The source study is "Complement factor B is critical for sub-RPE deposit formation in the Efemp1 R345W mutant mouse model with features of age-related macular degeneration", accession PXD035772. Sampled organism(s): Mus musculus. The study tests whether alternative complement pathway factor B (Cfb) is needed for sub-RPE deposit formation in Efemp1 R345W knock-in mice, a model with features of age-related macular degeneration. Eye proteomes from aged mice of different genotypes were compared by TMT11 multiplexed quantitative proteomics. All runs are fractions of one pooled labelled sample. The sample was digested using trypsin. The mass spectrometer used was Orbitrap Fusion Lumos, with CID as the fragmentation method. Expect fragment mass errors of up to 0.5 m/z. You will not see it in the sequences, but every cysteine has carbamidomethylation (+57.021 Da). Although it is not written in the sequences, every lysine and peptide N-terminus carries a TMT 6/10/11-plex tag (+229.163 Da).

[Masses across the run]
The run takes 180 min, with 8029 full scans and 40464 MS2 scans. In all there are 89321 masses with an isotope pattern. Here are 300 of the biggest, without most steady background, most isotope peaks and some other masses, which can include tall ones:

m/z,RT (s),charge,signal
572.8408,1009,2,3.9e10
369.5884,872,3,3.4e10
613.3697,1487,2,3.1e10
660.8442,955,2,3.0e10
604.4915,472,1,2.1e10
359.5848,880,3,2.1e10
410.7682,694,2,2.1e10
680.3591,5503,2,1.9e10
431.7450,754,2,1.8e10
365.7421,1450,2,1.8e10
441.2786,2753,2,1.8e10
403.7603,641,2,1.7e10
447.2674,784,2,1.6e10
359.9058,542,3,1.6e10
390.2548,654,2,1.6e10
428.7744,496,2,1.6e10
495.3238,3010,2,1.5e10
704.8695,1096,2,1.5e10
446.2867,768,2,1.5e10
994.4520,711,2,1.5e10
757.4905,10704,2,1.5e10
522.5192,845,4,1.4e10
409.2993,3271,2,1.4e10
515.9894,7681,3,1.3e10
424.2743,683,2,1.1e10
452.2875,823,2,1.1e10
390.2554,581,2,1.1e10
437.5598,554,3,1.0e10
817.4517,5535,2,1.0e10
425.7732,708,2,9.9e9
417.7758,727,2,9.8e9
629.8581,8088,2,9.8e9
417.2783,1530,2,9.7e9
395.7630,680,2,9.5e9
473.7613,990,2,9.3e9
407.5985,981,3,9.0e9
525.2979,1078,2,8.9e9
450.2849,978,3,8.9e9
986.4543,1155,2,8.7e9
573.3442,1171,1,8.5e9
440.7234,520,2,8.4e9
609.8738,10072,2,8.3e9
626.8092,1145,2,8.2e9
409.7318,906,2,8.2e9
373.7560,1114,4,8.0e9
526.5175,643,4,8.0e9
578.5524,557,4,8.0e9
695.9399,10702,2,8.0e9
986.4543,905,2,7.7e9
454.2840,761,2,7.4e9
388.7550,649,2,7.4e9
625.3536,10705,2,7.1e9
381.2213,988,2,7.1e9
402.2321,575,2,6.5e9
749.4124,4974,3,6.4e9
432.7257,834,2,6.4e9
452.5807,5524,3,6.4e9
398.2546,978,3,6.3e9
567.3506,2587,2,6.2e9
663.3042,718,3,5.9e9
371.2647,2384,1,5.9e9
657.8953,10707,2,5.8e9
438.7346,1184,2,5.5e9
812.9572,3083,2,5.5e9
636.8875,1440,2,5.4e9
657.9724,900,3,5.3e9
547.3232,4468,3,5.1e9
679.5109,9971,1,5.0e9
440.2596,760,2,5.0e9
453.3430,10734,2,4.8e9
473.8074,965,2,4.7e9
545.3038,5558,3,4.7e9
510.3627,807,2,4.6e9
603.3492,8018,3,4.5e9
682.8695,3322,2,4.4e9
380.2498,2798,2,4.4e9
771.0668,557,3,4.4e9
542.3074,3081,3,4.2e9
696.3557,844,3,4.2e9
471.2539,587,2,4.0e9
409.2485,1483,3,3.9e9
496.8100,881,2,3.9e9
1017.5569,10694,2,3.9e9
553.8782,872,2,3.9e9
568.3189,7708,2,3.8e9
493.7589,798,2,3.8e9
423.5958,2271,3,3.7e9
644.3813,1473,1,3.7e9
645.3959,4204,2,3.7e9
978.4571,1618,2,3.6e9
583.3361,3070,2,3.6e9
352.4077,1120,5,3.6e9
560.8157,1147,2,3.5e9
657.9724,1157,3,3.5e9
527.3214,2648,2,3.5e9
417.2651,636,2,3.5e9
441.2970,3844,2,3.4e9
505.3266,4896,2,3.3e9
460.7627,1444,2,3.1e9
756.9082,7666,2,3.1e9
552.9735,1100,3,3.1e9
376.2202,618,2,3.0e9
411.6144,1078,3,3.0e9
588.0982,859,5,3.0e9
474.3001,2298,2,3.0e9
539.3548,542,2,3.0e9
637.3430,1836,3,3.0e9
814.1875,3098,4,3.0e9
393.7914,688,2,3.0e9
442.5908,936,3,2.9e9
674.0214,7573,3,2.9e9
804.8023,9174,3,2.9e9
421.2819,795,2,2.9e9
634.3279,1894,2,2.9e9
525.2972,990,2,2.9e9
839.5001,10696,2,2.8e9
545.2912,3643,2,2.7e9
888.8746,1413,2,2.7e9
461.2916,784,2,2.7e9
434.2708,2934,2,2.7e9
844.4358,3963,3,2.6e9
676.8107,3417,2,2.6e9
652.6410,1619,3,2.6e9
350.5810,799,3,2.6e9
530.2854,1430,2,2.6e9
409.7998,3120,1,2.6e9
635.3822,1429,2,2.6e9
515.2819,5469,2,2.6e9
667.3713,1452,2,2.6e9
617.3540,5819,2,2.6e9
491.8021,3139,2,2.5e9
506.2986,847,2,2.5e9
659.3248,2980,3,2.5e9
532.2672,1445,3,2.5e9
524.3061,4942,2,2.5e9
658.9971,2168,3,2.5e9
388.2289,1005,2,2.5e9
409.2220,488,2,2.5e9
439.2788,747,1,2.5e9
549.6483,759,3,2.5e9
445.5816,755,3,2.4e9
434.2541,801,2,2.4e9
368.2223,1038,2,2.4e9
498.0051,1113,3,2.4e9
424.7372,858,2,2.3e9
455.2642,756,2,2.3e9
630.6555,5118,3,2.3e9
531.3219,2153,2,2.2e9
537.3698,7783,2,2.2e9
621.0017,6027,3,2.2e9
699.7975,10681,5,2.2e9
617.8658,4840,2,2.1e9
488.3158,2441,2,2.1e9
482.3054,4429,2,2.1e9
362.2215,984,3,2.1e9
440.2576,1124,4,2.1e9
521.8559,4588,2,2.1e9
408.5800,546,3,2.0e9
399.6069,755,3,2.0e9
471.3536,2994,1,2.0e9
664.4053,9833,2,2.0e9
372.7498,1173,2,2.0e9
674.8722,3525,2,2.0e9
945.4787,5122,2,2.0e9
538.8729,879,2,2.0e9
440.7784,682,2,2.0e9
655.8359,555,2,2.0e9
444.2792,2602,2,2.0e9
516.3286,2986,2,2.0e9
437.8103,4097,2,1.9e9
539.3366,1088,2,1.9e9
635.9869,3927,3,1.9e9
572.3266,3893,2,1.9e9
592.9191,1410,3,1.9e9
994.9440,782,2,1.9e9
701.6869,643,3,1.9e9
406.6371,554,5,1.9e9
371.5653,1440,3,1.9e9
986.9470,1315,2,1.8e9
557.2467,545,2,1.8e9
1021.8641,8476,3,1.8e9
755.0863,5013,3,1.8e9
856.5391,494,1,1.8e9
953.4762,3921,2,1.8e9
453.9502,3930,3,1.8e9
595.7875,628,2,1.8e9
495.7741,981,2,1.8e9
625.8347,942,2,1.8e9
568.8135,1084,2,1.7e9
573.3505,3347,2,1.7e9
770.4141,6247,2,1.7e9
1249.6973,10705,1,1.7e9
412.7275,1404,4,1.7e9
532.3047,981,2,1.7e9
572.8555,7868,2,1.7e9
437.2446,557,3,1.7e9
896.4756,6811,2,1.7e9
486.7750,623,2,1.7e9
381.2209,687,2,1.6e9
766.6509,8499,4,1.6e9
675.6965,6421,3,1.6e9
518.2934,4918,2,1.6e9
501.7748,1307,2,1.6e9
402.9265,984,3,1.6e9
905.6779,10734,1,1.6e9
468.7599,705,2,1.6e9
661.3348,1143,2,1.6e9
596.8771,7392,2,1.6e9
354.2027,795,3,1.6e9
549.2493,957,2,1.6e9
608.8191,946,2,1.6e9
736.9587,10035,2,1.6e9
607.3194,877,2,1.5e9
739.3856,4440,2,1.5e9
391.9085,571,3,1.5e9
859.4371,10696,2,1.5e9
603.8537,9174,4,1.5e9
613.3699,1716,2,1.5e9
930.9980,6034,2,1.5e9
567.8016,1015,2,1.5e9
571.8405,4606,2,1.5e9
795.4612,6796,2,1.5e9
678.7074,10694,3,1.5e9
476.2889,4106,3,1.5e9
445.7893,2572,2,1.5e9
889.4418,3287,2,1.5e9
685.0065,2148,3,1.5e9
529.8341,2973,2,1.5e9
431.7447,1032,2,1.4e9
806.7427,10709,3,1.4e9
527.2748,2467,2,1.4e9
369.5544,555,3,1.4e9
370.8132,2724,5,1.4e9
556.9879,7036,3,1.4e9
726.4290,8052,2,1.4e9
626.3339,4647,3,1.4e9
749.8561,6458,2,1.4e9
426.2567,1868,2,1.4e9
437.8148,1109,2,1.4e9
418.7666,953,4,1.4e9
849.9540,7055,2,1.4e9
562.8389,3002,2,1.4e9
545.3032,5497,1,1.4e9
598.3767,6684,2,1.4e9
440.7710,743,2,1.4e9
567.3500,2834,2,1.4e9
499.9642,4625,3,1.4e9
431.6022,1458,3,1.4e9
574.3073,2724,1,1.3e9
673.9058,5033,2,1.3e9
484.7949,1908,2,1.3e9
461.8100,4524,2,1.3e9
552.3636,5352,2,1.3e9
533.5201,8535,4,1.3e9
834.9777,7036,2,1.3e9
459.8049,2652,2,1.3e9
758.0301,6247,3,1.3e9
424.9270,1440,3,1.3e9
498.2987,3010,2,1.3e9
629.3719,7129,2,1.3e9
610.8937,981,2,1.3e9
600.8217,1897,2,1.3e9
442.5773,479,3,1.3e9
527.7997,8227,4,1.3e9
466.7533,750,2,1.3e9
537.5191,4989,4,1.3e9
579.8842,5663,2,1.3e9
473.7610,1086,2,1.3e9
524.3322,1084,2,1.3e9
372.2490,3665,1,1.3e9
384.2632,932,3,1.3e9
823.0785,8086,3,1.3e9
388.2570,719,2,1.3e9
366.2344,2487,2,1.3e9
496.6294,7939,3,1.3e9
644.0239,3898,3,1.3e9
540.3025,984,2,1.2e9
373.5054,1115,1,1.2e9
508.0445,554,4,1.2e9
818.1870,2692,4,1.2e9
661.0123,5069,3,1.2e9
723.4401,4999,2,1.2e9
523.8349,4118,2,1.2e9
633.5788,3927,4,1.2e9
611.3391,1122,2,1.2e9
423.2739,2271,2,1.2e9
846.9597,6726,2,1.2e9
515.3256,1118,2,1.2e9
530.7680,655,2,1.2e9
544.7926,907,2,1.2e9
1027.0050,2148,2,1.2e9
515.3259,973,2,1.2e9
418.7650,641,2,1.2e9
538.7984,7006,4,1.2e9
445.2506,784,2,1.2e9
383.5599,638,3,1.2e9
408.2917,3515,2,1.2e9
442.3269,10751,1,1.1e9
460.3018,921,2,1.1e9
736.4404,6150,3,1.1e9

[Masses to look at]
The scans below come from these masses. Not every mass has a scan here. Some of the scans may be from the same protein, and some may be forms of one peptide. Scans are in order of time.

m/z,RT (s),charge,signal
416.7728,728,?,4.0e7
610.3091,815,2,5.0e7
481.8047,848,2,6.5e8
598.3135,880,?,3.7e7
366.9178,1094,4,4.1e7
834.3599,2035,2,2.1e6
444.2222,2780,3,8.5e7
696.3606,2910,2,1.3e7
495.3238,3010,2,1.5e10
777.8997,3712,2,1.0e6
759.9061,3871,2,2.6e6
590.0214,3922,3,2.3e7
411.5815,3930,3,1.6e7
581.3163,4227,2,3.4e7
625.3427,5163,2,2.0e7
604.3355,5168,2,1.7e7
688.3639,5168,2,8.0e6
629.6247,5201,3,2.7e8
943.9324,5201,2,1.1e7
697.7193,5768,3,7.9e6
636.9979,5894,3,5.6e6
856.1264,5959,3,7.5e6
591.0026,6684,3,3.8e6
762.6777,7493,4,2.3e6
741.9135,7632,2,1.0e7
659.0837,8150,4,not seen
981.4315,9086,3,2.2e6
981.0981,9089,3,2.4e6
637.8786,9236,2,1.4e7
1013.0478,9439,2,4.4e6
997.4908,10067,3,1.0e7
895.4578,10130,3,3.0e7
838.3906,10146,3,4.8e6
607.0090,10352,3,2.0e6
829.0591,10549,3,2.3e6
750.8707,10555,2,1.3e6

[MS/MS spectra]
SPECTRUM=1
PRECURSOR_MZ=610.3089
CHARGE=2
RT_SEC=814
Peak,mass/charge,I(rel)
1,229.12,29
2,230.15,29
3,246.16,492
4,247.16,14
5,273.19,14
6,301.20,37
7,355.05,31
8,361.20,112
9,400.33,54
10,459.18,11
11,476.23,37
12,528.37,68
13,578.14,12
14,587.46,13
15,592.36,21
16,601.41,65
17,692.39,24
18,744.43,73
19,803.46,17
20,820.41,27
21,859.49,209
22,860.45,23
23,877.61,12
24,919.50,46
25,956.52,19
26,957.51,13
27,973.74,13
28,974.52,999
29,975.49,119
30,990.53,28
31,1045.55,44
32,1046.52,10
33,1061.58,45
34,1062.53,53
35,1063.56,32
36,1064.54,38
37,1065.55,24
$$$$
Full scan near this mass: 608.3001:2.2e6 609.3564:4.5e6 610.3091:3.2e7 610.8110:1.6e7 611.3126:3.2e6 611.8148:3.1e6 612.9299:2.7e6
Assignments: y2 +AR = 246.16, y3 +D = 361.20, y4 +D = 476.23, y6 +SE = 692.39, y7 +Q = 820.41, y8 +V = 919.50, b1 +A = 301.20, b2 +V = 400.33, b3 +Q = 528.37, b5 +SE = 744.43, b6 +D = 859.49, b7 +D = 974.52, b8 +A = 1045.55, y2-17 = 229.12, b7-18 = 956.52, prec-18(2+) = 601.41, b6 isotope = 860.45, b7 isotope = 975.49, b8 isotope = 1046.52
Best match: AVQSEDDAR [99%]
From: MAP kinase-activating death domain protein (Madd, Q80U28)

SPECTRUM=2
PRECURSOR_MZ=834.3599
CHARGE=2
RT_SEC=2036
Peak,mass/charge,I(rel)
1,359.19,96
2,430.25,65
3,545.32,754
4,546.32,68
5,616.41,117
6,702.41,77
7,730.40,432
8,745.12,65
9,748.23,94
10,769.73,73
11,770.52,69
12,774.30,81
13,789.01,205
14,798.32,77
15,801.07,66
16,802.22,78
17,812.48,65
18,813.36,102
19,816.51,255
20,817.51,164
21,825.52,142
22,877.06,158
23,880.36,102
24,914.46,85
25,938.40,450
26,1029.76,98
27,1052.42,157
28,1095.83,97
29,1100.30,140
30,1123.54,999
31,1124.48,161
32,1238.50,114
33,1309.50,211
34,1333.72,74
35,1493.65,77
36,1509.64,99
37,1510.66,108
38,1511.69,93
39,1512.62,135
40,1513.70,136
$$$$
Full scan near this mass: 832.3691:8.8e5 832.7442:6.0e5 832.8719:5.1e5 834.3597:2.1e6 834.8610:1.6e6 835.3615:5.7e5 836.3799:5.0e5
Assignments: y8 = 938.40, y9 +N = 1052.42, y10 +A = 1123.54, y11 +D = 1238.50, y12 +A = 1309.50, b1 +E = 359.19, b2 +A = 430.25, b3 +D = 545.32, b4 +A = 616.41, b5 +N = 730.40, b7 +PS = 914.46, b11 = 1333.72, b12 +C = 1493.65, a5 = 702.41, prec-18(2+) = 825.52, b3 isotope = 546.32, y10 isotope = 1124.48
Best match: EADANPSCAGMCR [99%]
From: Nuclear pore complex protein Nup85 (Nup85, Q8R480)

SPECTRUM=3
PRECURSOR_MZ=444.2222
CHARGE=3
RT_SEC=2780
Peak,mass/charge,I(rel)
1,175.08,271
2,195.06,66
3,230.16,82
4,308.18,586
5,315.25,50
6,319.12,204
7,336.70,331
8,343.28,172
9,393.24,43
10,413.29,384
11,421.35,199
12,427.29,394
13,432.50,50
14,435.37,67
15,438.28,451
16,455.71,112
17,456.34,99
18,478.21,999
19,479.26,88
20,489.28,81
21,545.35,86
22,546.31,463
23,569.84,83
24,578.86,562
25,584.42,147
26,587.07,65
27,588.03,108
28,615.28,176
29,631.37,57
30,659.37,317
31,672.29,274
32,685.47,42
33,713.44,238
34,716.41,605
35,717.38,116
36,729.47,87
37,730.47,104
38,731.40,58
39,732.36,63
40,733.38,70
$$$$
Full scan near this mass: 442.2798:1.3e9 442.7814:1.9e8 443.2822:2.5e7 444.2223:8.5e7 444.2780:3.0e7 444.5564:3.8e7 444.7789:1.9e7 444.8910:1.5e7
Assignments: y1 +R = 175.08, y4 +GMD = 478.21, y5 +H = 615.28, y5(2+) = 308.18, y6 +G = 672.29, y6(2+) = 336.70, y7(2+) +L = 393.24, b3 +MGA = 489.28, b4 +G = 546.31, b5 +L = 659.37, b6 +G = 716.41, b7(2+) +H = 427.29, b8(2+) +G = 455.71, b10(2+) +MD = 578.86, b10-18(2+) = 569.84, prec-18(3+) = 438.28, y4 isotope = 479.26, b6 isotope = 717.38
Best match: MGAGLGHGMDR [99%]
From: Heterogeneous nuclear ribonucleoprotein M (Hnrnpm, Q9D0E1)

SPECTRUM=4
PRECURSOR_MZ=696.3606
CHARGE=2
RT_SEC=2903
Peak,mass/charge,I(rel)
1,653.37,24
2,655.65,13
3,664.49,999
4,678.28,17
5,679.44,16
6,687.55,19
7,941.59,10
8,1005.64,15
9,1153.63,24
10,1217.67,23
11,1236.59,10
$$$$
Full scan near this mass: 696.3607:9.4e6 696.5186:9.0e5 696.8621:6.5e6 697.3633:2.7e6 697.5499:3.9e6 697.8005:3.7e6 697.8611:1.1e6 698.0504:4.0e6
Assignments: b10 = 1217.67
Best match: M[Oxidation]SNLASGVPDR [60%]
From: Ig kappa chain V-II region 2S1.3 (P01629), if the peptide is right

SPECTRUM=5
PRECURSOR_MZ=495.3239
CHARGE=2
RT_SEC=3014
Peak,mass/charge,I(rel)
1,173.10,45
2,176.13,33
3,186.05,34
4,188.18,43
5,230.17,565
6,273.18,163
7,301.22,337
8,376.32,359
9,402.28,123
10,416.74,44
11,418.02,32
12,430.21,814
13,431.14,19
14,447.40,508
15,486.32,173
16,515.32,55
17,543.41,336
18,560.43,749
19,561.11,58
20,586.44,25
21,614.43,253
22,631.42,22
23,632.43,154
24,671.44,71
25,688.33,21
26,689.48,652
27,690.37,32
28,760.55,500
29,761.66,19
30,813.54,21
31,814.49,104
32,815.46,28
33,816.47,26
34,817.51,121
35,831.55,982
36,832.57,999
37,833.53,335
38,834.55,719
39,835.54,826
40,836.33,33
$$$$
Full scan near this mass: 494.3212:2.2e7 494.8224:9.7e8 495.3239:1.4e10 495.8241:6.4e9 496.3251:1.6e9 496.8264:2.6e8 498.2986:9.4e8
Assignments: no ion series assigned
Best match: unidentified

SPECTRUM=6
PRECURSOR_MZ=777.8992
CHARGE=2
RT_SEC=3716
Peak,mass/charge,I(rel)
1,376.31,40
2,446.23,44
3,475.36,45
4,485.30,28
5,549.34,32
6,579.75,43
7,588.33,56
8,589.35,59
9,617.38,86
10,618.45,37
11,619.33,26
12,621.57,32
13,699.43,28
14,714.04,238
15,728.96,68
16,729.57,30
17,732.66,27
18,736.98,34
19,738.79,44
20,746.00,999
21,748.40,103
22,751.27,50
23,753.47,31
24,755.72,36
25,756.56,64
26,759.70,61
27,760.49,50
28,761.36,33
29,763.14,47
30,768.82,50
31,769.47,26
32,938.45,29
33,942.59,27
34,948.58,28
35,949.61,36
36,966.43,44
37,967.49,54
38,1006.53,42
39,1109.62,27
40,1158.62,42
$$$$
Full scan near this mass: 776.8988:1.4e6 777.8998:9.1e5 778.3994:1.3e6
Assignments: y1 +K = 376.31, y6 = 1006.53, b3 +M[Oxidation]GD = 549.34, b5 +DS = 751.27
Best match: M[Oxidation]GDDSEWLK [30%] or M[Oxidation]GDM[Oxidation]PELSGK [25%]
The evidence is split between these peptides.

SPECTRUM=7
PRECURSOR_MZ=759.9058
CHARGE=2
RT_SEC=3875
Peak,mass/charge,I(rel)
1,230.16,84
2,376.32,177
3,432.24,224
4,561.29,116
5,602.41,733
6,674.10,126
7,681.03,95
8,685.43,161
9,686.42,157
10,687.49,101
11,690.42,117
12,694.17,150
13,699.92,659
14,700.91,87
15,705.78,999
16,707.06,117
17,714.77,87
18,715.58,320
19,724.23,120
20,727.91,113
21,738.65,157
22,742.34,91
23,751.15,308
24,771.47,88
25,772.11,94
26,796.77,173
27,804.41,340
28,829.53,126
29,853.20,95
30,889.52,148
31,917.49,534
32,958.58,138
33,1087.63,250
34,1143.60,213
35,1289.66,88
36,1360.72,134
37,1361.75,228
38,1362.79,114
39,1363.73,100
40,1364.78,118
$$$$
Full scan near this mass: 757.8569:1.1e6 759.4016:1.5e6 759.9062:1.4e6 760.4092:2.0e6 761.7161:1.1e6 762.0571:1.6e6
Assignments: y1 +K = 376.32, y3 +PE = 602.41, y4 +L = 715.58, y5 +N = 829.53, y6 +E = 958.58, y7 +E = 1087.63, b2 +SD = 432.24, b3 +E = 561.29, b4 +E = 690.42, b5 +N = 804.41, b6 +L = 917.49, b8 +PE = 1143.60, a6 = 889.52, prec-18(2+) = 751.15
Best match: SDEENLPEK [99%]
From: Allograft inflammatory factor 1-like (Aif1l, Q9EQX4)

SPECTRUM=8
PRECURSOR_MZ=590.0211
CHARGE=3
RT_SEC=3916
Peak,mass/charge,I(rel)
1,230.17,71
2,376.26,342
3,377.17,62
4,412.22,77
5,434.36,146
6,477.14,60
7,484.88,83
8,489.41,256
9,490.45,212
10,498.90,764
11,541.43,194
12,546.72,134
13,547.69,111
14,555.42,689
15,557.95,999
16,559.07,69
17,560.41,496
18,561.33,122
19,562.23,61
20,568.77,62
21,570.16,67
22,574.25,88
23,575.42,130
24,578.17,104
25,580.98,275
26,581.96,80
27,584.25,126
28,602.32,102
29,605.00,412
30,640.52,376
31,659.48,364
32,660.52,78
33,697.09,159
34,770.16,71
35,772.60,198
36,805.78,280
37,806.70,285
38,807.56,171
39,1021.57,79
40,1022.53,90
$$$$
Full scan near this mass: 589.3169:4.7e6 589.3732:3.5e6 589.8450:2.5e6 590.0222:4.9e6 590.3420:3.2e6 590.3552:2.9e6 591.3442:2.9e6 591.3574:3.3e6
Assignments: y1 +K = 376.26, y2 +L = 489.41, y3 +A = 560.41, y4 +V = 659.48, y5 +I = 772.60, b5(2+) = 434.36, b6(2+) +E = 498.90, b7(2+) +I = 555.42, b8(2+) +V = 605.00, b9(2+) +A = 640.52, b10(2+) +L = 697.09, y7-17 = 1021.57, prec-18(3+) = 584.25, y1 isotope = 377.17, y3 isotope = 561.33, y4 isotope = 660.52
Best match: NRETHEIVALK [99%]
From: Cyclin-dependent kinase 5 (Cdk5, P49615)

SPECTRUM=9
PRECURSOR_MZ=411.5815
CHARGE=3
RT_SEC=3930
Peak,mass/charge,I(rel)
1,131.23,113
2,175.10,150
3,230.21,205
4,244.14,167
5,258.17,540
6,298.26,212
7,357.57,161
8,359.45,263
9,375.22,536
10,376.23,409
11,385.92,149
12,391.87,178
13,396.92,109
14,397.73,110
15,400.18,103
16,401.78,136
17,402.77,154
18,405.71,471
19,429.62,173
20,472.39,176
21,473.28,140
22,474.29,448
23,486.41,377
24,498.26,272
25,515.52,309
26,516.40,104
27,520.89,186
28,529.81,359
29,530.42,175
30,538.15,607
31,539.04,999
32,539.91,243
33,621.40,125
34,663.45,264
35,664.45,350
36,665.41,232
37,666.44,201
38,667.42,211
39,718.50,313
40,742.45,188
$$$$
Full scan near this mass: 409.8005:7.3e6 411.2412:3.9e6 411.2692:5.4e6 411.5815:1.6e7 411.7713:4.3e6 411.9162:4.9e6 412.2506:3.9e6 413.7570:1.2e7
Assignments: y1 +R = 175.10, y3 +LS = 375.22, y4 +V = 474.29, y5 +F = 621.40, y6 +P = 718.50, b2 +ER = 515.52, b2(2+) = 258.17, b6(2+) = 486.41, b7(2+) +S = 529.81, y2-18 = 244.14, b2-17 = 498.26, b7-18(2+) = 520.89, prec-18(3+) = 405.71, b2 isotope = 516.40
Best match: ERPFVLSR [99%]
From: Neutral alpha-glucosidase AB (Ganab, Q8BHN3) (or a close relative)

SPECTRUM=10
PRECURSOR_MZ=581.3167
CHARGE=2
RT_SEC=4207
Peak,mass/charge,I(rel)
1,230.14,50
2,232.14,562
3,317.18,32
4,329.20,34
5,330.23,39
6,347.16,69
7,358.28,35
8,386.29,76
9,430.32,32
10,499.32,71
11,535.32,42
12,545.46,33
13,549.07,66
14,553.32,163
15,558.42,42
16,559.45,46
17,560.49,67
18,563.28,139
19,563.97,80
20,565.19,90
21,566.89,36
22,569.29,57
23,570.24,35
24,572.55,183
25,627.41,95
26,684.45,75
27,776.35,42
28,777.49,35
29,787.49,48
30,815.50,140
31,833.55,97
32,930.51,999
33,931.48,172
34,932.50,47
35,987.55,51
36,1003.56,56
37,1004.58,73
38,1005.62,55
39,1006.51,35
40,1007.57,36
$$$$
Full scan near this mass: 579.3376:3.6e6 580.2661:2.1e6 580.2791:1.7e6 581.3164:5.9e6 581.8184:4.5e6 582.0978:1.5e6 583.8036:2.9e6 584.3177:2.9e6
Assignments: y2 +GR = 232.14, y3 +N[Deamidated] = 347.16, y5 +GM = 535.32, y7 +LQ = 776.35, b2 +GV = 386.29, b3 +L = 499.32, b4 +Q = 627.41, b5 +G = 684.45, b6 +M = 815.50, b7 +N[Deamidated] = 930.51, b8 +G = 987.55, y3-18 = 329.20, y3-17 = 330.23, a2 = 358.28, a6 = 787.49, prec-18(2+) = 572.55, b7 isotope = 931.48
Best match: GVLQGMN[Deamidated]GR [99%]
From: EMILIN-1 (Emilin1, Q99K41)

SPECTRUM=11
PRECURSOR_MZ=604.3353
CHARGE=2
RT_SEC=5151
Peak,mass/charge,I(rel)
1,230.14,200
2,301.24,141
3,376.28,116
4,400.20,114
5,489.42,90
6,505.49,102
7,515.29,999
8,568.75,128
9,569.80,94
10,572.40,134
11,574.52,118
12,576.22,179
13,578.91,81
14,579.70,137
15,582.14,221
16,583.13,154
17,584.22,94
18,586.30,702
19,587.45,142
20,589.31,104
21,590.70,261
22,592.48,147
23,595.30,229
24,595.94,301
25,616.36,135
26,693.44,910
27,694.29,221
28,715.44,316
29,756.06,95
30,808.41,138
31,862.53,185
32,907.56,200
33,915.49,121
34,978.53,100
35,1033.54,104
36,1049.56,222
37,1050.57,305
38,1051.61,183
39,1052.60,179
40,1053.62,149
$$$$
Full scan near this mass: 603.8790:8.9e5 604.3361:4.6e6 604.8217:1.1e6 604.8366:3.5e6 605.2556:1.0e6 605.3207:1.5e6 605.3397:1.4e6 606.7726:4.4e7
Assignments: y5 = 592.48, y6 +T = 693.44, y7 +D = 808.41, y8 +V = 907.56, b1 +A = 301.24, b2 +V = 400.20, b3 +D = 515.29, b4 +T = 616.36, b5 +V = 715.44, b6 +F = 862.53, b8 +NG = 1033.54, prec-18(2+) = 595.30, y6 isotope = 694.29
Best match: AVDTVFNGR [99%]
From: EMILIN-1 (Emilin1, Q99K41)

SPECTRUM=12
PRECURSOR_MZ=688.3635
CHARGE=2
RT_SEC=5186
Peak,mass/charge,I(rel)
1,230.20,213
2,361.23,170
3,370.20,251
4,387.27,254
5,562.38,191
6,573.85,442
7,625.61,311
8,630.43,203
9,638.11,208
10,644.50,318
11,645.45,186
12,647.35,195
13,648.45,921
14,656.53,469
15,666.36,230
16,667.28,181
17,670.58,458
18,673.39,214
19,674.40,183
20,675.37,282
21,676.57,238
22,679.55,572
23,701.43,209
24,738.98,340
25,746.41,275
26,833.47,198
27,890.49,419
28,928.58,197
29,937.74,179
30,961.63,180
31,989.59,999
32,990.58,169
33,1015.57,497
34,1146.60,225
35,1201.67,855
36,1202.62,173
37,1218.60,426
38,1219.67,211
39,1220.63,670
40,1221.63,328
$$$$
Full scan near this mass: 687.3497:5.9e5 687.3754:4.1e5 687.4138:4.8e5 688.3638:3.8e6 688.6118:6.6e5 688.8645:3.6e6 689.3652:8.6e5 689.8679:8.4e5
Assignments: y3 +PDR = 387.27, y6 +SGV = 630.43, y7 +A = 701.43, y9 +NL = 928.58, y10 +S = 1015.57, b1 +M = 361.23, b3 +SN = 562.38, b4 +L = 675.37, b5 +A = 746.41, b6 +S = 833.47, b7 +G = 890.49, b8 +V = 989.59, b10 +PD = 1201.67, y3-17 = 370.20, a4 = 647.35, a8 = 961.63, prec-18(2+) = 679.55, b8 isotope = 990.58, b10 isotope = 1202.62
Best match: MSNLASGVPDR [99%]
From: Ig kappa chain V-II region 2S1.3 (P01629)

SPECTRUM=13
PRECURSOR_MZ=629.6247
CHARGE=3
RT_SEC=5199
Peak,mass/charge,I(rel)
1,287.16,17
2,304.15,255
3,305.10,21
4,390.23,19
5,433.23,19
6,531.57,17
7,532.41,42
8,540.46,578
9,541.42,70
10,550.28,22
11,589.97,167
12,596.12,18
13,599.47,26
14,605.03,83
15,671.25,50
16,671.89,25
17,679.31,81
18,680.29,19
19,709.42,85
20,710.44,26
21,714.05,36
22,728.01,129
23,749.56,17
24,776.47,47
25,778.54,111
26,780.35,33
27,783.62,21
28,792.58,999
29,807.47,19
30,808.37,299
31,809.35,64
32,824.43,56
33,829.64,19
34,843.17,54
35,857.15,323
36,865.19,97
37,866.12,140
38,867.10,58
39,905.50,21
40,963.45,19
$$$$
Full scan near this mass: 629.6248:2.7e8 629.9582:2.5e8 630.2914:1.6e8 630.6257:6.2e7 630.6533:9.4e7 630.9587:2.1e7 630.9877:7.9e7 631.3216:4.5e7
Assignments: y2 +ER = 304.15, y3 +E = 433.23, y5 +YI = 709.42, y6 +D = 824.43, y8(2+) +VR = 540.46, y9(2+) +E = 605.03, b1 +C = 390.23, b2 +C = 550.28, b3 +E = 679.31, b4 +E = 808.37, b7(2+) +VRD = 589.97, b8(2+) +Y = 671.25, b9(2+) +I = 728.01, b10(2+) +E = 792.58, b11(2+) +E = 857.15, a4 = 780.35, b3 isotope = 680.29, y5 isotope = 710.44, b4 isotope = 809.35
Best match: CCEEVRDYIEER [99%]
From: Guanine nucleotide-binding protein G(T) subunit gamma-T1 (Gngt1, Q61012)

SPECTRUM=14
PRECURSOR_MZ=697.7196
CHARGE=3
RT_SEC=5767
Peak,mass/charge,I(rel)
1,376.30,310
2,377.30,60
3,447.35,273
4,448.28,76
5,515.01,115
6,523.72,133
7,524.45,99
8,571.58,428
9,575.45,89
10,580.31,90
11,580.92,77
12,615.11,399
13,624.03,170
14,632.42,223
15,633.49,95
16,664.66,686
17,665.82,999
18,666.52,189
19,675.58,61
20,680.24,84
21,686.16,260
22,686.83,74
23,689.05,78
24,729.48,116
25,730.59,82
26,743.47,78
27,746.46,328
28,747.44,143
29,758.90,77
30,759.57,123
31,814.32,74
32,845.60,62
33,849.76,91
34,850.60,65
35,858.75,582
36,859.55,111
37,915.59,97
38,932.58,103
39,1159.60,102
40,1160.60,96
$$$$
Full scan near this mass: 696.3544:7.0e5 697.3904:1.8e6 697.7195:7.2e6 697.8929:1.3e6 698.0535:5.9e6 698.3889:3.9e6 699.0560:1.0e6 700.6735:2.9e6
Assignments: y1 +K = 376.30, y2 +A = 447.35, y3 +Q = 575.45, y4 +G = 632.42, y5 +N = 746.46, y6 +V = 845.60, y7 +S = 932.58, b6 = 743.47, b10 = 1159.60, b10(2+) = 580.31, b11(2+) +S = 624.03, b14(2+) +VNG = 758.90, b16(2+) +QA = 858.75, y5-17 = 729.48, y7-17 = 915.59, b10-18(2+) = 571.58, b11-18(2+) = 615.11, b12-18(2+) = 664.66, b9-18(2+) or y8-17(2+) = 515.01, b9(2+) or y8(2+) = 523.72, y1 isotope = 377.30, y2 isotope = 448.28, y4 isotope = 633.49, y5 isotope = 747.44
Best match: VNTAGASDTLSVNGQAK [99%]
From: Golgi resident protein GCP60 (Acbd3, Q8BMP6)

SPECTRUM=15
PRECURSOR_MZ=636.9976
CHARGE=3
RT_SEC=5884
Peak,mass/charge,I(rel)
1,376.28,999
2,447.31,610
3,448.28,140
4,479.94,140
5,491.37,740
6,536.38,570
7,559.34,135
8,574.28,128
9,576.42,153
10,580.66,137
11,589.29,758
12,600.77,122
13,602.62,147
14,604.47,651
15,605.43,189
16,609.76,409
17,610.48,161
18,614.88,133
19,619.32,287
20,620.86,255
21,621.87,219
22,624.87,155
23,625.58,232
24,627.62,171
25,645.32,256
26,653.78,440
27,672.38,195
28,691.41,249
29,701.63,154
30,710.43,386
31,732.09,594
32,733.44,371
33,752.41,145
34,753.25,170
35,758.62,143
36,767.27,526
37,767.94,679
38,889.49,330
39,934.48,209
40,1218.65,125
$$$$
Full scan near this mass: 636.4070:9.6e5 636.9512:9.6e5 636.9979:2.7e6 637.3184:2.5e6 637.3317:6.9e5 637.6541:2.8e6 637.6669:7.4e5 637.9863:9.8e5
Assignments: y1 +K = 376.28, y2 +A = 447.31, y3 +E = 576.42, y4 +D = 691.41, b6 = 889.49, b9 +SLE = 1218.65, b9(2+) = 609.76, b11(2+) +DE = 732.09, b12(2+) +A = 767.27, y3-17 = 559.34, y10-18(2+) = 645.32, b4-17 = 672.38, b7-18(2+) = 479.94, b8-18(2+) = 536.38, b9-18(2+) = 600.77, a3 = 574.28, y2 isotope = 448.28
Best match: QEDSSLSLEDEAK [99%]
From: Upstream-binding protein 1 (Ubp1, Q811S7)

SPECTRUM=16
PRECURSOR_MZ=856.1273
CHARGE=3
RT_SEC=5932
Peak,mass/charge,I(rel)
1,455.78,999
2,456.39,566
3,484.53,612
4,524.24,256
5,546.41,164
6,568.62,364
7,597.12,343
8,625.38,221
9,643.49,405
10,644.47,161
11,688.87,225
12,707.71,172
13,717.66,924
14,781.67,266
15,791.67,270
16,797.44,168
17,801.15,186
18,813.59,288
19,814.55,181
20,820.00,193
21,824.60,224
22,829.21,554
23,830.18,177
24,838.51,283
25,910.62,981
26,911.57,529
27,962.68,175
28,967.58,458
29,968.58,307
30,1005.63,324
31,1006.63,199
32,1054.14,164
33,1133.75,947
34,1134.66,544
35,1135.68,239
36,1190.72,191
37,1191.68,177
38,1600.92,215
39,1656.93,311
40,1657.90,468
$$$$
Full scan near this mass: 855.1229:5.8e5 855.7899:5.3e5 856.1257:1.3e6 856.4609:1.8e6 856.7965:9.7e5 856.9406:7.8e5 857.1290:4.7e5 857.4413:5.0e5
Assignments: y3 +P[Oxidation]GK = 546.41, y4 +P = 643.49, y6 +P[Oxidation]G = 813.59, y7 +P = 910.62, y7(2+) = 455.78, y8 +G = 967.58, y8(2+) = 484.53, y10 +PA = 1135.68, y10(2+) = 568.62, y11(2+) +G = 597.12, y13(2+) +PS = 688.87, y14(2+) +G = 717.66, y15(2+) +Q = 781.67, b9 = 1005.63, b11 +QG = 1190.72, b17 = 1656.93, b17(2+) = 829.21, b20(2+) +PP[Oxidation]G = 962.68, y4-18 = 625.38, b14-18(2+) = 707.71, b16-18(2+) = 791.67, b17-18(2+) = 820.00, y23(2+) or b10 = 1133.75, y6 isotope = 814.55, y7 isotope = 911.57, y8 isotope = 968.58, b9 isotope = 1006.63, b11 isotope = 1191.68
Best match: AGP[Oxidation]P[Oxidation]GPPGLQGPSGPAGPP[Oxidation]GPP[Oxidation]GK [45%] or AGPP[Oxidation]GPP[Oxidation]GLQGPSGPAGPP[Oxidation]GPP[Oxidation]GK [25%]
Localization is not certain.
From: EMILIN-1 (Emilin1, Q99K41), if the peptide is right

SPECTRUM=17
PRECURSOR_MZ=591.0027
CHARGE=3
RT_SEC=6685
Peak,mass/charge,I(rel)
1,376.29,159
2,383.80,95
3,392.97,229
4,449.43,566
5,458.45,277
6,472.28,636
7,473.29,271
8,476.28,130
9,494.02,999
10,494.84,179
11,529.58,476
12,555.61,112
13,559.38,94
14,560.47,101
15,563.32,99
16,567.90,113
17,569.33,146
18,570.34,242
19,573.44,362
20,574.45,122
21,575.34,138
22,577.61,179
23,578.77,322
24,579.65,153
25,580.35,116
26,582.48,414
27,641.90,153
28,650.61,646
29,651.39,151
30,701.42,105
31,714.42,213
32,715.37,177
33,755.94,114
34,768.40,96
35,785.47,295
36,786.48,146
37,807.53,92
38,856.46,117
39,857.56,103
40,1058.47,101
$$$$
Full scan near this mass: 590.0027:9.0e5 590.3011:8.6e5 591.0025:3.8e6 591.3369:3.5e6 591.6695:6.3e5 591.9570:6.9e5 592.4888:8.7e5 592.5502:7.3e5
Assignments: y4 = 472.28, y6 +NQ = 714.42, y7 +A = 785.47, y8 +A = 856.46, b4 = 701.42, b7(2+) +TLA = 494.02, b8(2+) +A = 529.58, b10(2+) +NQ = 650.61, y4 isotope = 473.29, y7 isotope = 786.48
Best match: LQETTLAANQPLSR [85%]
From: Lysosomal alpha-mannosidase (Man2b1, O09159)

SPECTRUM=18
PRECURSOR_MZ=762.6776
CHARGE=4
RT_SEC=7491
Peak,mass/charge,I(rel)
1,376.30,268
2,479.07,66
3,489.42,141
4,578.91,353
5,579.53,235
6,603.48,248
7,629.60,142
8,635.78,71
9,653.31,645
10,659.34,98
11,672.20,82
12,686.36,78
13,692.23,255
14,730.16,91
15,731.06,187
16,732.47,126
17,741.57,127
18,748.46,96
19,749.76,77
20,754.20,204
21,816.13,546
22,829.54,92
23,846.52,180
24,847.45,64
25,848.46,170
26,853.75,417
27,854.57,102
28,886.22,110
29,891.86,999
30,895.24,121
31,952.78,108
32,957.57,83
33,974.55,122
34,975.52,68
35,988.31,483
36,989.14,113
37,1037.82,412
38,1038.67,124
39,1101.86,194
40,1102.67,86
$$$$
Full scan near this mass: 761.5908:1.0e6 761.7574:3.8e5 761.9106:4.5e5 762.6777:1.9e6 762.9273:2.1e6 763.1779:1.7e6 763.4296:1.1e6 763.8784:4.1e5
Assignments: y1 +K = 376.30, y2 +L = 489.42, y3 +N = 603.48, y4 +E = 732.47, y5 +N = 846.52, y6 +Q = 974.55, y10(2+) = 672.20, b8(2+) = 578.91, b14(2+) = 853.75, b16(2+) +PT = 952.78, b17(2+) +A = 988.31, b18(2+) +V = 1037.82, b19(2+) +Q = 1101.86, y6-17 = 957.57, y5 isotope = 847.45, y6 isotope = 975.52
Best match: ETSQVILRPGPSPNPTAVQNENLK [90%]
From: Kinase D-interacting substrate of 220 kDa (Kidins220, E9Q9B7)

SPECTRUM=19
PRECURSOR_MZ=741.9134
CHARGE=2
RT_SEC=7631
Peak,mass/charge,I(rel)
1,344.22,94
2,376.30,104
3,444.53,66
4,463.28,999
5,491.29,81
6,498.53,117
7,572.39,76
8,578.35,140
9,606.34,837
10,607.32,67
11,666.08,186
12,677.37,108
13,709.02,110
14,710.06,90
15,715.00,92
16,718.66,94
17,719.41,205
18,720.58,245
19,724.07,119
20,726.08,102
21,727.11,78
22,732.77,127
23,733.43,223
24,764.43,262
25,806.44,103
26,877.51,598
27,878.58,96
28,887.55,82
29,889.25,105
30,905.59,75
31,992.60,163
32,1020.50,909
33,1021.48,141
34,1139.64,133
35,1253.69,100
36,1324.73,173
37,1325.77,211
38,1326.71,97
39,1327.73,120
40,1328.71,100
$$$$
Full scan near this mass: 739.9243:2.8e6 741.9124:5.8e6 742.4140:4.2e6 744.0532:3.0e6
Assignments: y1 +K = 376.30, y4 +VDS = 677.37, y5 +S = 764.43, y6 +I = 877.51, y7 +D = 992.60, y8 +F = 1139.64, b1 +N = 344.22, b2 +F = 491.29, b3 +D = 606.34, b4 +I = 719.41, b5 +S = 806.44, b6 +V = 905.59, b7 +D = 1020.50, b6-18 = 887.55, y2 or a2 = 463.28, y3 or a3 = 578.35, prec-18(2+) = 732.77, b3 isotope = 607.32, y6 isotope = 878.58, b7 isotope = 1021.48
Best match: NFDISVDSK [99%]
From: Prominin 1 (Prom1, G5E8G5)

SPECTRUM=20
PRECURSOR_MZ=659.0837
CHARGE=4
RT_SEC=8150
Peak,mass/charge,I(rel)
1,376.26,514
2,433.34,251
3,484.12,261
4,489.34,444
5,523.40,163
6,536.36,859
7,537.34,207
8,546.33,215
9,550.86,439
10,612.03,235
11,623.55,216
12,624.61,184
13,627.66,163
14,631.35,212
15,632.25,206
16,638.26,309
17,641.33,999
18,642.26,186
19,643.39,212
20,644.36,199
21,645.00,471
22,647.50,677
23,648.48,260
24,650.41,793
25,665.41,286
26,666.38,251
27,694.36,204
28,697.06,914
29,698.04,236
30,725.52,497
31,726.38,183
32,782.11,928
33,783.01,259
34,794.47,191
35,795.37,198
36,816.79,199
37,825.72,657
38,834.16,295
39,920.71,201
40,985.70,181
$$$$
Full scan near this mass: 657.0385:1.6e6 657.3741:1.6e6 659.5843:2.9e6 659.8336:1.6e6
Assignments: y1 +K = 376.26, y2 +C = 536.36, y3 +E = 665.41, y4 +E = 794.47, b10(2+) = 612.03, b11(2+) +A = 647.50, b12(2+) +V = 697.06, b13(2+) +G = 725.52, b14(2+) +L = 782.11, b15(2+) +S = 825.72, b16(2+) +W[Trp->Kynurenin] = 920.71, y2 isotope = 537.34
Best match: DAHLPP[Oxidation]GSMAAVGLSW[Trp->Kynurenin]EECK [70%] or DAHLPPGSM[Oxidation]AAVGLSW[Trp->Kynurenin]EECK [15%]
Localization is not certain.
From: Fatty acid synthase (Fasn, P19096)

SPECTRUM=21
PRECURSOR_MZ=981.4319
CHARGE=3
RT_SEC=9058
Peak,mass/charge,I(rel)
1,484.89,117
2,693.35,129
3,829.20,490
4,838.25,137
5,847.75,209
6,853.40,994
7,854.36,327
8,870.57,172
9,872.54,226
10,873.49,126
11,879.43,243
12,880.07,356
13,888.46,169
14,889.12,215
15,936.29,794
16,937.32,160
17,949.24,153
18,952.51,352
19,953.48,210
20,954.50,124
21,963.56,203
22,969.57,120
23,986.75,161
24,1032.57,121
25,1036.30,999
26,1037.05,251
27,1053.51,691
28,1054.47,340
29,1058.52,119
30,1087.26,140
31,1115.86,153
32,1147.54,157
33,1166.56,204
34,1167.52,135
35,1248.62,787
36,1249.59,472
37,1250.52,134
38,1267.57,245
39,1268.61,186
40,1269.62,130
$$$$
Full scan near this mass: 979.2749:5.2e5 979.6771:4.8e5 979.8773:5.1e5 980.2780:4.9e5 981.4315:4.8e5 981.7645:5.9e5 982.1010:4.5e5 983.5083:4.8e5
Assignments: y5 = 693.35, y6 +C = 853.40, y7 +V = 952.51, y8 +T = 1053.51, y9 +L = 1166.56, y10 +T = 1267.57, y14(2+) = 847.75, b6 = 872.54, b7 +C = 1032.57, b8 +D = 1147.54, b9 +T = 1248.62, b13(2+) = 838.25, b14(2+) +T = 888.46, b13-18(2+) = 829.20, b15-18(2+) = 936.29, b16-18(2+) = 986.75, b17-18(2+) = 1036.30, y6 isotope = 854.36, b6 isotope = 873.49, y7 isotope = 953.48, y8 isotope = 1054.47, y9 isotope = 1167.52, b9 isotope = 1249.59, y10 isotope = 1268.61
Best match: DNQDGLCDTPESLTLTVCQCDDR selected as M+1 [90%]
From: Desmoglein-3 (Dsg3, O35902)

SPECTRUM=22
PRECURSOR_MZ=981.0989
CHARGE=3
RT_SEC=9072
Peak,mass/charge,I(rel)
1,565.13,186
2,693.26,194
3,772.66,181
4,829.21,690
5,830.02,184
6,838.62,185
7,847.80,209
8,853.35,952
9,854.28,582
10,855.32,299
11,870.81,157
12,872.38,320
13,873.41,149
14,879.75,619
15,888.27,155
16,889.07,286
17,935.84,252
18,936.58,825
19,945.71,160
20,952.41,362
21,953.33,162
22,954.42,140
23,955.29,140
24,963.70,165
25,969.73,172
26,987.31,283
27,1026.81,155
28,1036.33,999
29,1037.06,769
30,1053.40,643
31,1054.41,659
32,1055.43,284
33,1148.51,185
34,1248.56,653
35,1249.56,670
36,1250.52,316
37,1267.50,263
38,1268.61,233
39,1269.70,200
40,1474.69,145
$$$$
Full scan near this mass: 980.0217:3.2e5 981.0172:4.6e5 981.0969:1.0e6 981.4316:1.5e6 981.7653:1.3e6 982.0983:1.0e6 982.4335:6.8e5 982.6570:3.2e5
Assignments: y4 = 565.13, y5 +Q = 693.26, y6 +C = 853.35, y7 +V = 952.41, y8 +T = 1053.40, y10 +TL = 1267.50, y14(2+) = 847.80, b6 = 872.38, b9 +CDT = 1248.56, b11 +PE = 1474.69, b14(2+) +SLT = 888.27, y9-18 = 1148.51, y10-18 = 1249.56, b15-18(2+) = 935.84, y6 isotope = 854.28, b6 isotope = 873.41, y7 isotope = 953.33, y10-18 isotope = 1250.52, y10 isotope = 1268.61
Best match: DNQDGLCDTPESLTLTVCQCDDR [90%]
From: Desmoglein-3 (Dsg3, O35902)

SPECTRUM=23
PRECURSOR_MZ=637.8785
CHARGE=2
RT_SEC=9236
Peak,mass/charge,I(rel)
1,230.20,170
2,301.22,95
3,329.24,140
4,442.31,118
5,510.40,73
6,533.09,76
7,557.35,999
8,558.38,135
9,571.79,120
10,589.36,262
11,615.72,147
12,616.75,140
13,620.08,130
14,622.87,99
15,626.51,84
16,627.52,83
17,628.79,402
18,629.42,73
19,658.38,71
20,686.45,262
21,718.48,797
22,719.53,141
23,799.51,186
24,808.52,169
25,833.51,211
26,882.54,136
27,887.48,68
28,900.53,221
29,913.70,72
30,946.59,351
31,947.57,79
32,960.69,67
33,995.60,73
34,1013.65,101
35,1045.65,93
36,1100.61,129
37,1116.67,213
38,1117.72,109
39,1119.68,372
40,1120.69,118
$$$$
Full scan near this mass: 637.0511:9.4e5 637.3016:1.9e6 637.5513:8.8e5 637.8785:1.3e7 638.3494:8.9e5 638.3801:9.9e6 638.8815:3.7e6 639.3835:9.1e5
Assignments: y5 = 589.36, y6 +E = 718.48, y7 +D = 833.51, y8 +L = 946.59, b1 +V = 329.24, b2 +L = 442.31, b3 +D = 557.35, b4 +E = 686.45, b5 +L = 799.51, b6 +T = 900.53, b7 +L = 1013.65, b8 +S = 1100.61, b6-18 = 882.54, b7-18 = 995.60, a1 = 301.22, a4 = 658.38, prec-18(2+) = 628.79, b3 isotope = 558.38, y6 isotope = 719.53, y8 isotope = 947.57
Best match: VLDELTLSR [99%]
From: Keratin, type I cytoskeletal 16 (Krt16, Q9Z2K1) (or a close relative)

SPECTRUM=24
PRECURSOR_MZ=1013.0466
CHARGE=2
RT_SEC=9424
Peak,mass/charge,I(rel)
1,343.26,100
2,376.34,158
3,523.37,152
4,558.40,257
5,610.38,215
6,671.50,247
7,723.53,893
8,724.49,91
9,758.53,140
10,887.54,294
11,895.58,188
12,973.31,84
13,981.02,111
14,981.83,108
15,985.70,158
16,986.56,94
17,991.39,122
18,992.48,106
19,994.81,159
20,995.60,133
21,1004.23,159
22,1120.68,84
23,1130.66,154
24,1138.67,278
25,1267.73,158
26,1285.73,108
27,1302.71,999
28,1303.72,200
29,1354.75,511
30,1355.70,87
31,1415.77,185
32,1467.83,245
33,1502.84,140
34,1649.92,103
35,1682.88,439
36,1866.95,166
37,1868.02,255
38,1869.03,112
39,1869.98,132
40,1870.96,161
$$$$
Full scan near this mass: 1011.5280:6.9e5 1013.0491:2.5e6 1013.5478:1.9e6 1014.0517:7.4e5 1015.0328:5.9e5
Assignments: y1 +K = 376.34, y2 +F = 523.37, y3 +S = 610.38, y4 +L = 723.53, y6 +GD = 895.58, y8 +EN = 1138.67, y9 +E = 1267.73, y10 +S = 1354.75, y11 +L = 1467.83, y13 +SQ = 1682.88, b1 +I = 343.26, b3 +SQ = 558.40, b4 +L = 671.50, b5 +S = 758.53, b6 +E = 887.54, b8 +EN = 1130.66, b10 +GD = 1302.71, b11 +L = 1415.77, b12 +S = 1502.84, b13 +F = 1649.92, y8-18 = 1120.68, b10-17 = 1285.73, prec-18(2+) = 1004.23, y4 isotope = 724.49, b10 isotope = 1303.72, y10 isotope = 1355.70
Best match: ISQLSEENGDLSFK [99%]
From: Nuclear mitotic apparatus protein 1 (Numa1, E9Q7G0)

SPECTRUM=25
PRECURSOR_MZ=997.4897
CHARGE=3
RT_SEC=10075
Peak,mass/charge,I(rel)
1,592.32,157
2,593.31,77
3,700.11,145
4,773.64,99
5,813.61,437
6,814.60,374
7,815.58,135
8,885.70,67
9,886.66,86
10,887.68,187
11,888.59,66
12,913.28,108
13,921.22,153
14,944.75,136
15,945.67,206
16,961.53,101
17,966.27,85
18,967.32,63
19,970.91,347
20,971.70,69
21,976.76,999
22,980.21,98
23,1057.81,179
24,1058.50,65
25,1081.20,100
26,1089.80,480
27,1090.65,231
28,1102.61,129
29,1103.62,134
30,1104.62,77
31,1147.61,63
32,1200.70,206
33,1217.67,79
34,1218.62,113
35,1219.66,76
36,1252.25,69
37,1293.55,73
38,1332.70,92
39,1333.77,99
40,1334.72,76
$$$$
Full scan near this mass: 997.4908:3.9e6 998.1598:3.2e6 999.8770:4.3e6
Assignments: y7 = 813.61, y10 +SSD = 1102.61, y11 +D = 1217.67, y12 +D = 1332.70, b3 +QSF = 592.32, b6 +PPV = 885.70, b10(2+) = 700.11, b11(2+) +M[Oxidation] = 773.64, b13(2+) +LD = 887.68, b14(2+) +D = 944.75, b17(2+) +SSD = 1089.80, b3 isotope = 593.31
Best match: QSFPPVCTHN[Deamidated]M[Oxidation]LDDSSDPILTTIR [50%] or Q[Deamidated]SFPPVCTHNM[Oxidation]LDDSSDPILTTIR [20%] or QSFPPVCTHNM[Oxidation]LDDSSDPILTTIR selected as M+1 [10%]
From: Glycogen [starch] synthase, muscle (Gys1, Q9Z1E4)

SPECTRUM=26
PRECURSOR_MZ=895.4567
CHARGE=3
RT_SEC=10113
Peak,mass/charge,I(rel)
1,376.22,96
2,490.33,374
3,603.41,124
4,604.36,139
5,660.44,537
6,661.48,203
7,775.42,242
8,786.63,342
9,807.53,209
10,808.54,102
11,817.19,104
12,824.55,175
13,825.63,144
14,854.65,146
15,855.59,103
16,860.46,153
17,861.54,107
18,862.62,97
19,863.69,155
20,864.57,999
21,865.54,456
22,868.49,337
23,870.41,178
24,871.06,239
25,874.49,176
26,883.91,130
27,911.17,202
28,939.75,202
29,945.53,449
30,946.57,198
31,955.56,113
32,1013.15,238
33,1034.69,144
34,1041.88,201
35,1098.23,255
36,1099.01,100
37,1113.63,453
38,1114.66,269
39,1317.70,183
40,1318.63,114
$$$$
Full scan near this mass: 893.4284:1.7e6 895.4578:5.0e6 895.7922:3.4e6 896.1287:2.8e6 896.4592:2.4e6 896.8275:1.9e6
Assignments: y1 +K = 376.22, y2 +N = 490.33, y3 +I = 603.41, y4 +G = 660.44, y5 +F = 807.53, y6 +G = 864.57, y8 +GI = 1034.69, y13(2+) = 786.63, y17(2+) = 955.56, b4 = 604.36, b6 +GN = 775.42, b8 +LG = 945.53, b10 +PA = 1113.63, b16(2+) = 854.65, b17(2+) +I = 911.17, b18(2+) +G = 939.75, b19(2+) +F = 1013.15, b20(2+) +G = 1041.88, b21(2+) +I = 1098.23, a7 = 860.46, y15(2+) or b7-18 = 870.41, y4 isotope = 661.48, y5 isotope = 808.54, y6 isotope = 865.54, b8 isotope = 946.57
Best match: GIGM[Oxidation]GNLGPAGM[Dioxidation]GMEGIGFGINK [50%] or GIGM[Oxidation]GNLGPAGMGM[Dioxidation]EGIGFGINK [35%]
Localization is not certain.
From: Heterogeneous nuclear ribonucleoprotein M (Hnrnpm, Q9D0E1)

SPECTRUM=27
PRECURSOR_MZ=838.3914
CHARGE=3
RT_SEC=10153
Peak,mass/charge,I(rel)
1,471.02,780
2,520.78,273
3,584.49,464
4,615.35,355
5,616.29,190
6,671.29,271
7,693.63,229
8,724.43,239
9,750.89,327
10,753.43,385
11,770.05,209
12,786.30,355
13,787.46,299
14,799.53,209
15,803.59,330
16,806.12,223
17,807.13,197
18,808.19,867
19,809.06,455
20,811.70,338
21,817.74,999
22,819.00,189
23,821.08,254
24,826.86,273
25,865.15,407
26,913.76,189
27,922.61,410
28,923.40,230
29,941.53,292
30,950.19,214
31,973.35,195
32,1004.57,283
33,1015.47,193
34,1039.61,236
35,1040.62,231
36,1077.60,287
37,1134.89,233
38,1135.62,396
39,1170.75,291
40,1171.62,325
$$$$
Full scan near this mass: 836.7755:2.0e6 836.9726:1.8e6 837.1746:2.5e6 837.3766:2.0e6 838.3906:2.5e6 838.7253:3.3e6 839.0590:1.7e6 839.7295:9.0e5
Assignments: y5 = 671.29, y6 +D = 786.30, y15(2+) = 950.19, b3 +THF = 615.35, b6(2+) +PLD = 471.02, b7 +V = 1039.61, b8(2+) +Q = 584.49, b9(2+) +W[Dioxidation] = 693.63, b11(2+) +ND = 808.19, b16(2+) = 1134.89, b3 isotope = 616.29
Best match: THFPLDVQW[Dioxidation]NDLDYM[Oxidation]DAR [90%]
From: Lysosomal alpha-glucosidase (Gaa, P70699)

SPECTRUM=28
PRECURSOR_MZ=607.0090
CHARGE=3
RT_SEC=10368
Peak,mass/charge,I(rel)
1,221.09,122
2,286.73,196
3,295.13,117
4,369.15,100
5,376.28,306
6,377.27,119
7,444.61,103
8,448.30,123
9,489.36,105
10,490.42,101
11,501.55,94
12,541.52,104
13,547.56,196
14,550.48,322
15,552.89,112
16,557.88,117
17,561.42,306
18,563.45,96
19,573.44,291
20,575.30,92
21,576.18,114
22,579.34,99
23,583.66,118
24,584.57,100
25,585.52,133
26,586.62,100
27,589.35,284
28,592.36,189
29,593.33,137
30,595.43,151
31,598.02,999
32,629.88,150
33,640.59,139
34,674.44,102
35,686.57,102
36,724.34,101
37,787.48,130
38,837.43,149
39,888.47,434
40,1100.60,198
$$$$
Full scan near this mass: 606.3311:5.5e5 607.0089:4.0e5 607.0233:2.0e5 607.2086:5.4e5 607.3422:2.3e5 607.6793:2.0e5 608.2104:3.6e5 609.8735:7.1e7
Assignments: y4 = 448.30, y5 +L = 561.42, y6 +I = 674.44, b3(2+) +RAD = 286.73, b6(2+) +TLT = 444.61, b8(2+) +EE = 573.44, b9(2+) +I = 629.88, b10(2+) +L = 686.57
Best match: RADTLTEEILSSVR [70%]
From: Beta-gamma crystallin domain containing 3 (Crybg3, A0A338P6N4), if the peptide is right

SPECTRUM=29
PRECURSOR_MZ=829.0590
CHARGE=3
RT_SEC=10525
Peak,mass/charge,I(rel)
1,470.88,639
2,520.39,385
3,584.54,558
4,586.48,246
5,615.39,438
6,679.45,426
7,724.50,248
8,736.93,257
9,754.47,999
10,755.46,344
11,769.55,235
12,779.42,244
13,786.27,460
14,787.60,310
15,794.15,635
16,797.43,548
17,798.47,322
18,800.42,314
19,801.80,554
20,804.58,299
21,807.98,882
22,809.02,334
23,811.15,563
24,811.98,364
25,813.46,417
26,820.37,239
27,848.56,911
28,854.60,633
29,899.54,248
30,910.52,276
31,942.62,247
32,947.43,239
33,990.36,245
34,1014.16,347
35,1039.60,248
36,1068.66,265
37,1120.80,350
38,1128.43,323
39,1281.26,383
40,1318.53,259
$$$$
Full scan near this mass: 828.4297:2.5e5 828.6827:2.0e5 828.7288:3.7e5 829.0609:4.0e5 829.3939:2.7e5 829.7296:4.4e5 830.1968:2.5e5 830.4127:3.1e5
Relative to scan 27, the neutral mass is about 28.00 Da lighter. Recurring here: that scan's b3, b6(2+), b7, b8(2+) and y6. Shifted by that mass, divided by the ion's charge: that scan's b9(2+) to 679.45, b11(2+) to 794.15, b16(2+) to 1120.80.
Assignments: y6 = 786.27, y8 +DL = 1014.16, y9 +N = 1128.43, y10 +W[Trp->Kynurenin] = 1318.53, b3 +THF = 615.39, b6(2+) +PLD = 470.88, b7 +V = 1039.60, b7(2+) = 520.39, b8(2+) +Q = 584.54, b9(2+) +W[Trp->Kynurenin] = 679.45, b11(2+) +ND = 794.15, b16(2+) = 1120.80, y7 or b13-17(2+) = 899.54
Best match: THFPLDVQW[Trp->Kynurenin]NDLDYM[Oxidation]DAR [90%]
From: Lysosomal alpha-glucosidase (Gaa, P70699)

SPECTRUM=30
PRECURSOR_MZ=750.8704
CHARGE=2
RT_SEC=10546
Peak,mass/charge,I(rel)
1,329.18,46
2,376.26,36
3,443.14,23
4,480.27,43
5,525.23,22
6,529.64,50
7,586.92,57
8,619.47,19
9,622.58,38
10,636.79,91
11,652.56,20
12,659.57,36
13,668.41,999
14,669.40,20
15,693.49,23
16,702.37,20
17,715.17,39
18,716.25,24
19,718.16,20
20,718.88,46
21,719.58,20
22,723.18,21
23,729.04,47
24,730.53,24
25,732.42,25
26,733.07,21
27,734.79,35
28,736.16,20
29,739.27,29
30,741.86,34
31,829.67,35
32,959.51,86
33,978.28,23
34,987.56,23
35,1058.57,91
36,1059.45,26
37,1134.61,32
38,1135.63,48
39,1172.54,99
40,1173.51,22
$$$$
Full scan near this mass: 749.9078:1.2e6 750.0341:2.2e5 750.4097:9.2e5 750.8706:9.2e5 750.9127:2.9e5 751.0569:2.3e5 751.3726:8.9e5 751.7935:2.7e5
Assignments: y3 +NYF = 443.14, y9 = 1172.54, b6 = 959.51, b7 +V = 1058.57, y4-17 = 525.23, prec-18(2+) = 741.86, y9 isotope = 1173.51
Best match: VLNCNEVNYF [90%]
From: N6-Methyl-AMP deaminase (Mapda, Q80SY6)

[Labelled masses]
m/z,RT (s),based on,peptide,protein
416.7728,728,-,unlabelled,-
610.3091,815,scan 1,AVQSEDDAR,Madd
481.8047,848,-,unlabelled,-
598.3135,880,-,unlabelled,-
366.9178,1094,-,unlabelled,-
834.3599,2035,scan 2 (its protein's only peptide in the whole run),EADANPSCAGMCR,Nup85 (rests on one peptide)
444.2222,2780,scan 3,MGAGLGHGMDR,Hnrnpm
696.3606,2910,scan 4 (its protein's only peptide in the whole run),M[Oxidation]SNLASGVPDR (uncertain),"Ig kappa chain V-II region 2S1.3 (P01629), if the peptide is right (rests on one peptide)"
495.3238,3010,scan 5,unlabelled,-
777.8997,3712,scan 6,M[Oxidation]GDDSEWLK (only a guess),-
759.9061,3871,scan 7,SDEENLPEK,Aif1l
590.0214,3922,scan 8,NRETHEIVALK,Cdk5
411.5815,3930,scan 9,ERPFVLSR,Ganab (or a close relative)
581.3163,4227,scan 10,GVLQGMN[Deamidated]GR,Emilin1
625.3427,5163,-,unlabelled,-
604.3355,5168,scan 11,AVDTVFNGR,Emilin1
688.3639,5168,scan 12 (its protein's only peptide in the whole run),MSNLASGVPDR,Ig kappa chain V-II region 2S1.3 (P01629) (rests on one peptide)
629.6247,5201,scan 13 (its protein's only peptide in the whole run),CCEEVRDYIEER,Gngt1 (rests on one peptide)
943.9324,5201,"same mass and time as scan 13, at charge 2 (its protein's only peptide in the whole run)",CCEEVRDYIEER,Gngt1 (rests on one peptide)
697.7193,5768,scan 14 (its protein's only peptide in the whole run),VNTAGASDTLSVNGQAK,Acbd3 (rests on one peptide)
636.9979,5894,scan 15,QEDSSLSLEDEAK,Ubp1
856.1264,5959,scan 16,AGP[Oxidation]P[Oxidation]GPPGLQGPSGPAGPP[Oxidation]GPP[Oxidation]GK (only a guess),"Emilin1, if the peptide is right"
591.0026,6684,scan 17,LQETTLAANQPLSR,Man2b1
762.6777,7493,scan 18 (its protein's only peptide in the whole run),ETSQVILRPGPSPNPTAVQNENLK,Kidins220 (rests on one peptide)
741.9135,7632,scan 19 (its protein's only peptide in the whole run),NFDISVDSK,Prom1 (rests on one peptide)
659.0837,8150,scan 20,DAHLPP[Oxidation]GSMAAVGLSW[Trp->Kynurenin]EECK (site uncertain),Fasn
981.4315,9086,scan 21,DNQDGLCDTPESLTLTVCQCDDR selected as M+1,Dsg3
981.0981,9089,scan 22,DNQDGLCDTPESLTLTVCQCDDR,Dsg3
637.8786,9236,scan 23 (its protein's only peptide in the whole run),VLDELTLSR,Krt16 (or a close relative) (rests on one peptide)
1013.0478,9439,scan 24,ISQLSEENGDLSFK,Numa1
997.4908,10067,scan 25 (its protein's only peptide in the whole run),QSFPPVCTHN[Deamidated]M[Oxidation]LDDSSDPILTTIR (modification uncertain),Gys1 (rests on one peptide)
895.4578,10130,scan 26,GIGM[Oxidation]GNLGPAGM[Dioxidation]GMEGIGFGINK (site uncertain),Hnrnpm
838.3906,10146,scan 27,THFPLDVQW[Dioxidation]NDLDYM[Oxidation]DAR,Gaa
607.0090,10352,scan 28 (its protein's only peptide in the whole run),RADTLTEEILSSVR (uncertain),"Crybg3, if the peptide is right (rests on one peptide)"
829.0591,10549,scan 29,THFPLDVQW[Trp->Kynurenin]NDLDYM[Oxidation]DAR,Gaa
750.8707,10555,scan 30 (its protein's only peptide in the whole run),VLNCNEVNYF,Mapda (rests on one peptide)

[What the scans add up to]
- Scans 3 and 26: 2 peptides of Heterogeneous nuclear ribonucleoprotein M (Hnrnpm, Q9D0E1). These scans cover residues 322-344 and 418-428 of its 729 residues.
- Scans 10 and 11: 2 peptides of EMILIN-1 (Emilin1, Q99K41). These scans cover residues 199-207 and 215-223 of its 1017 residues. Scan 16 may belong here too.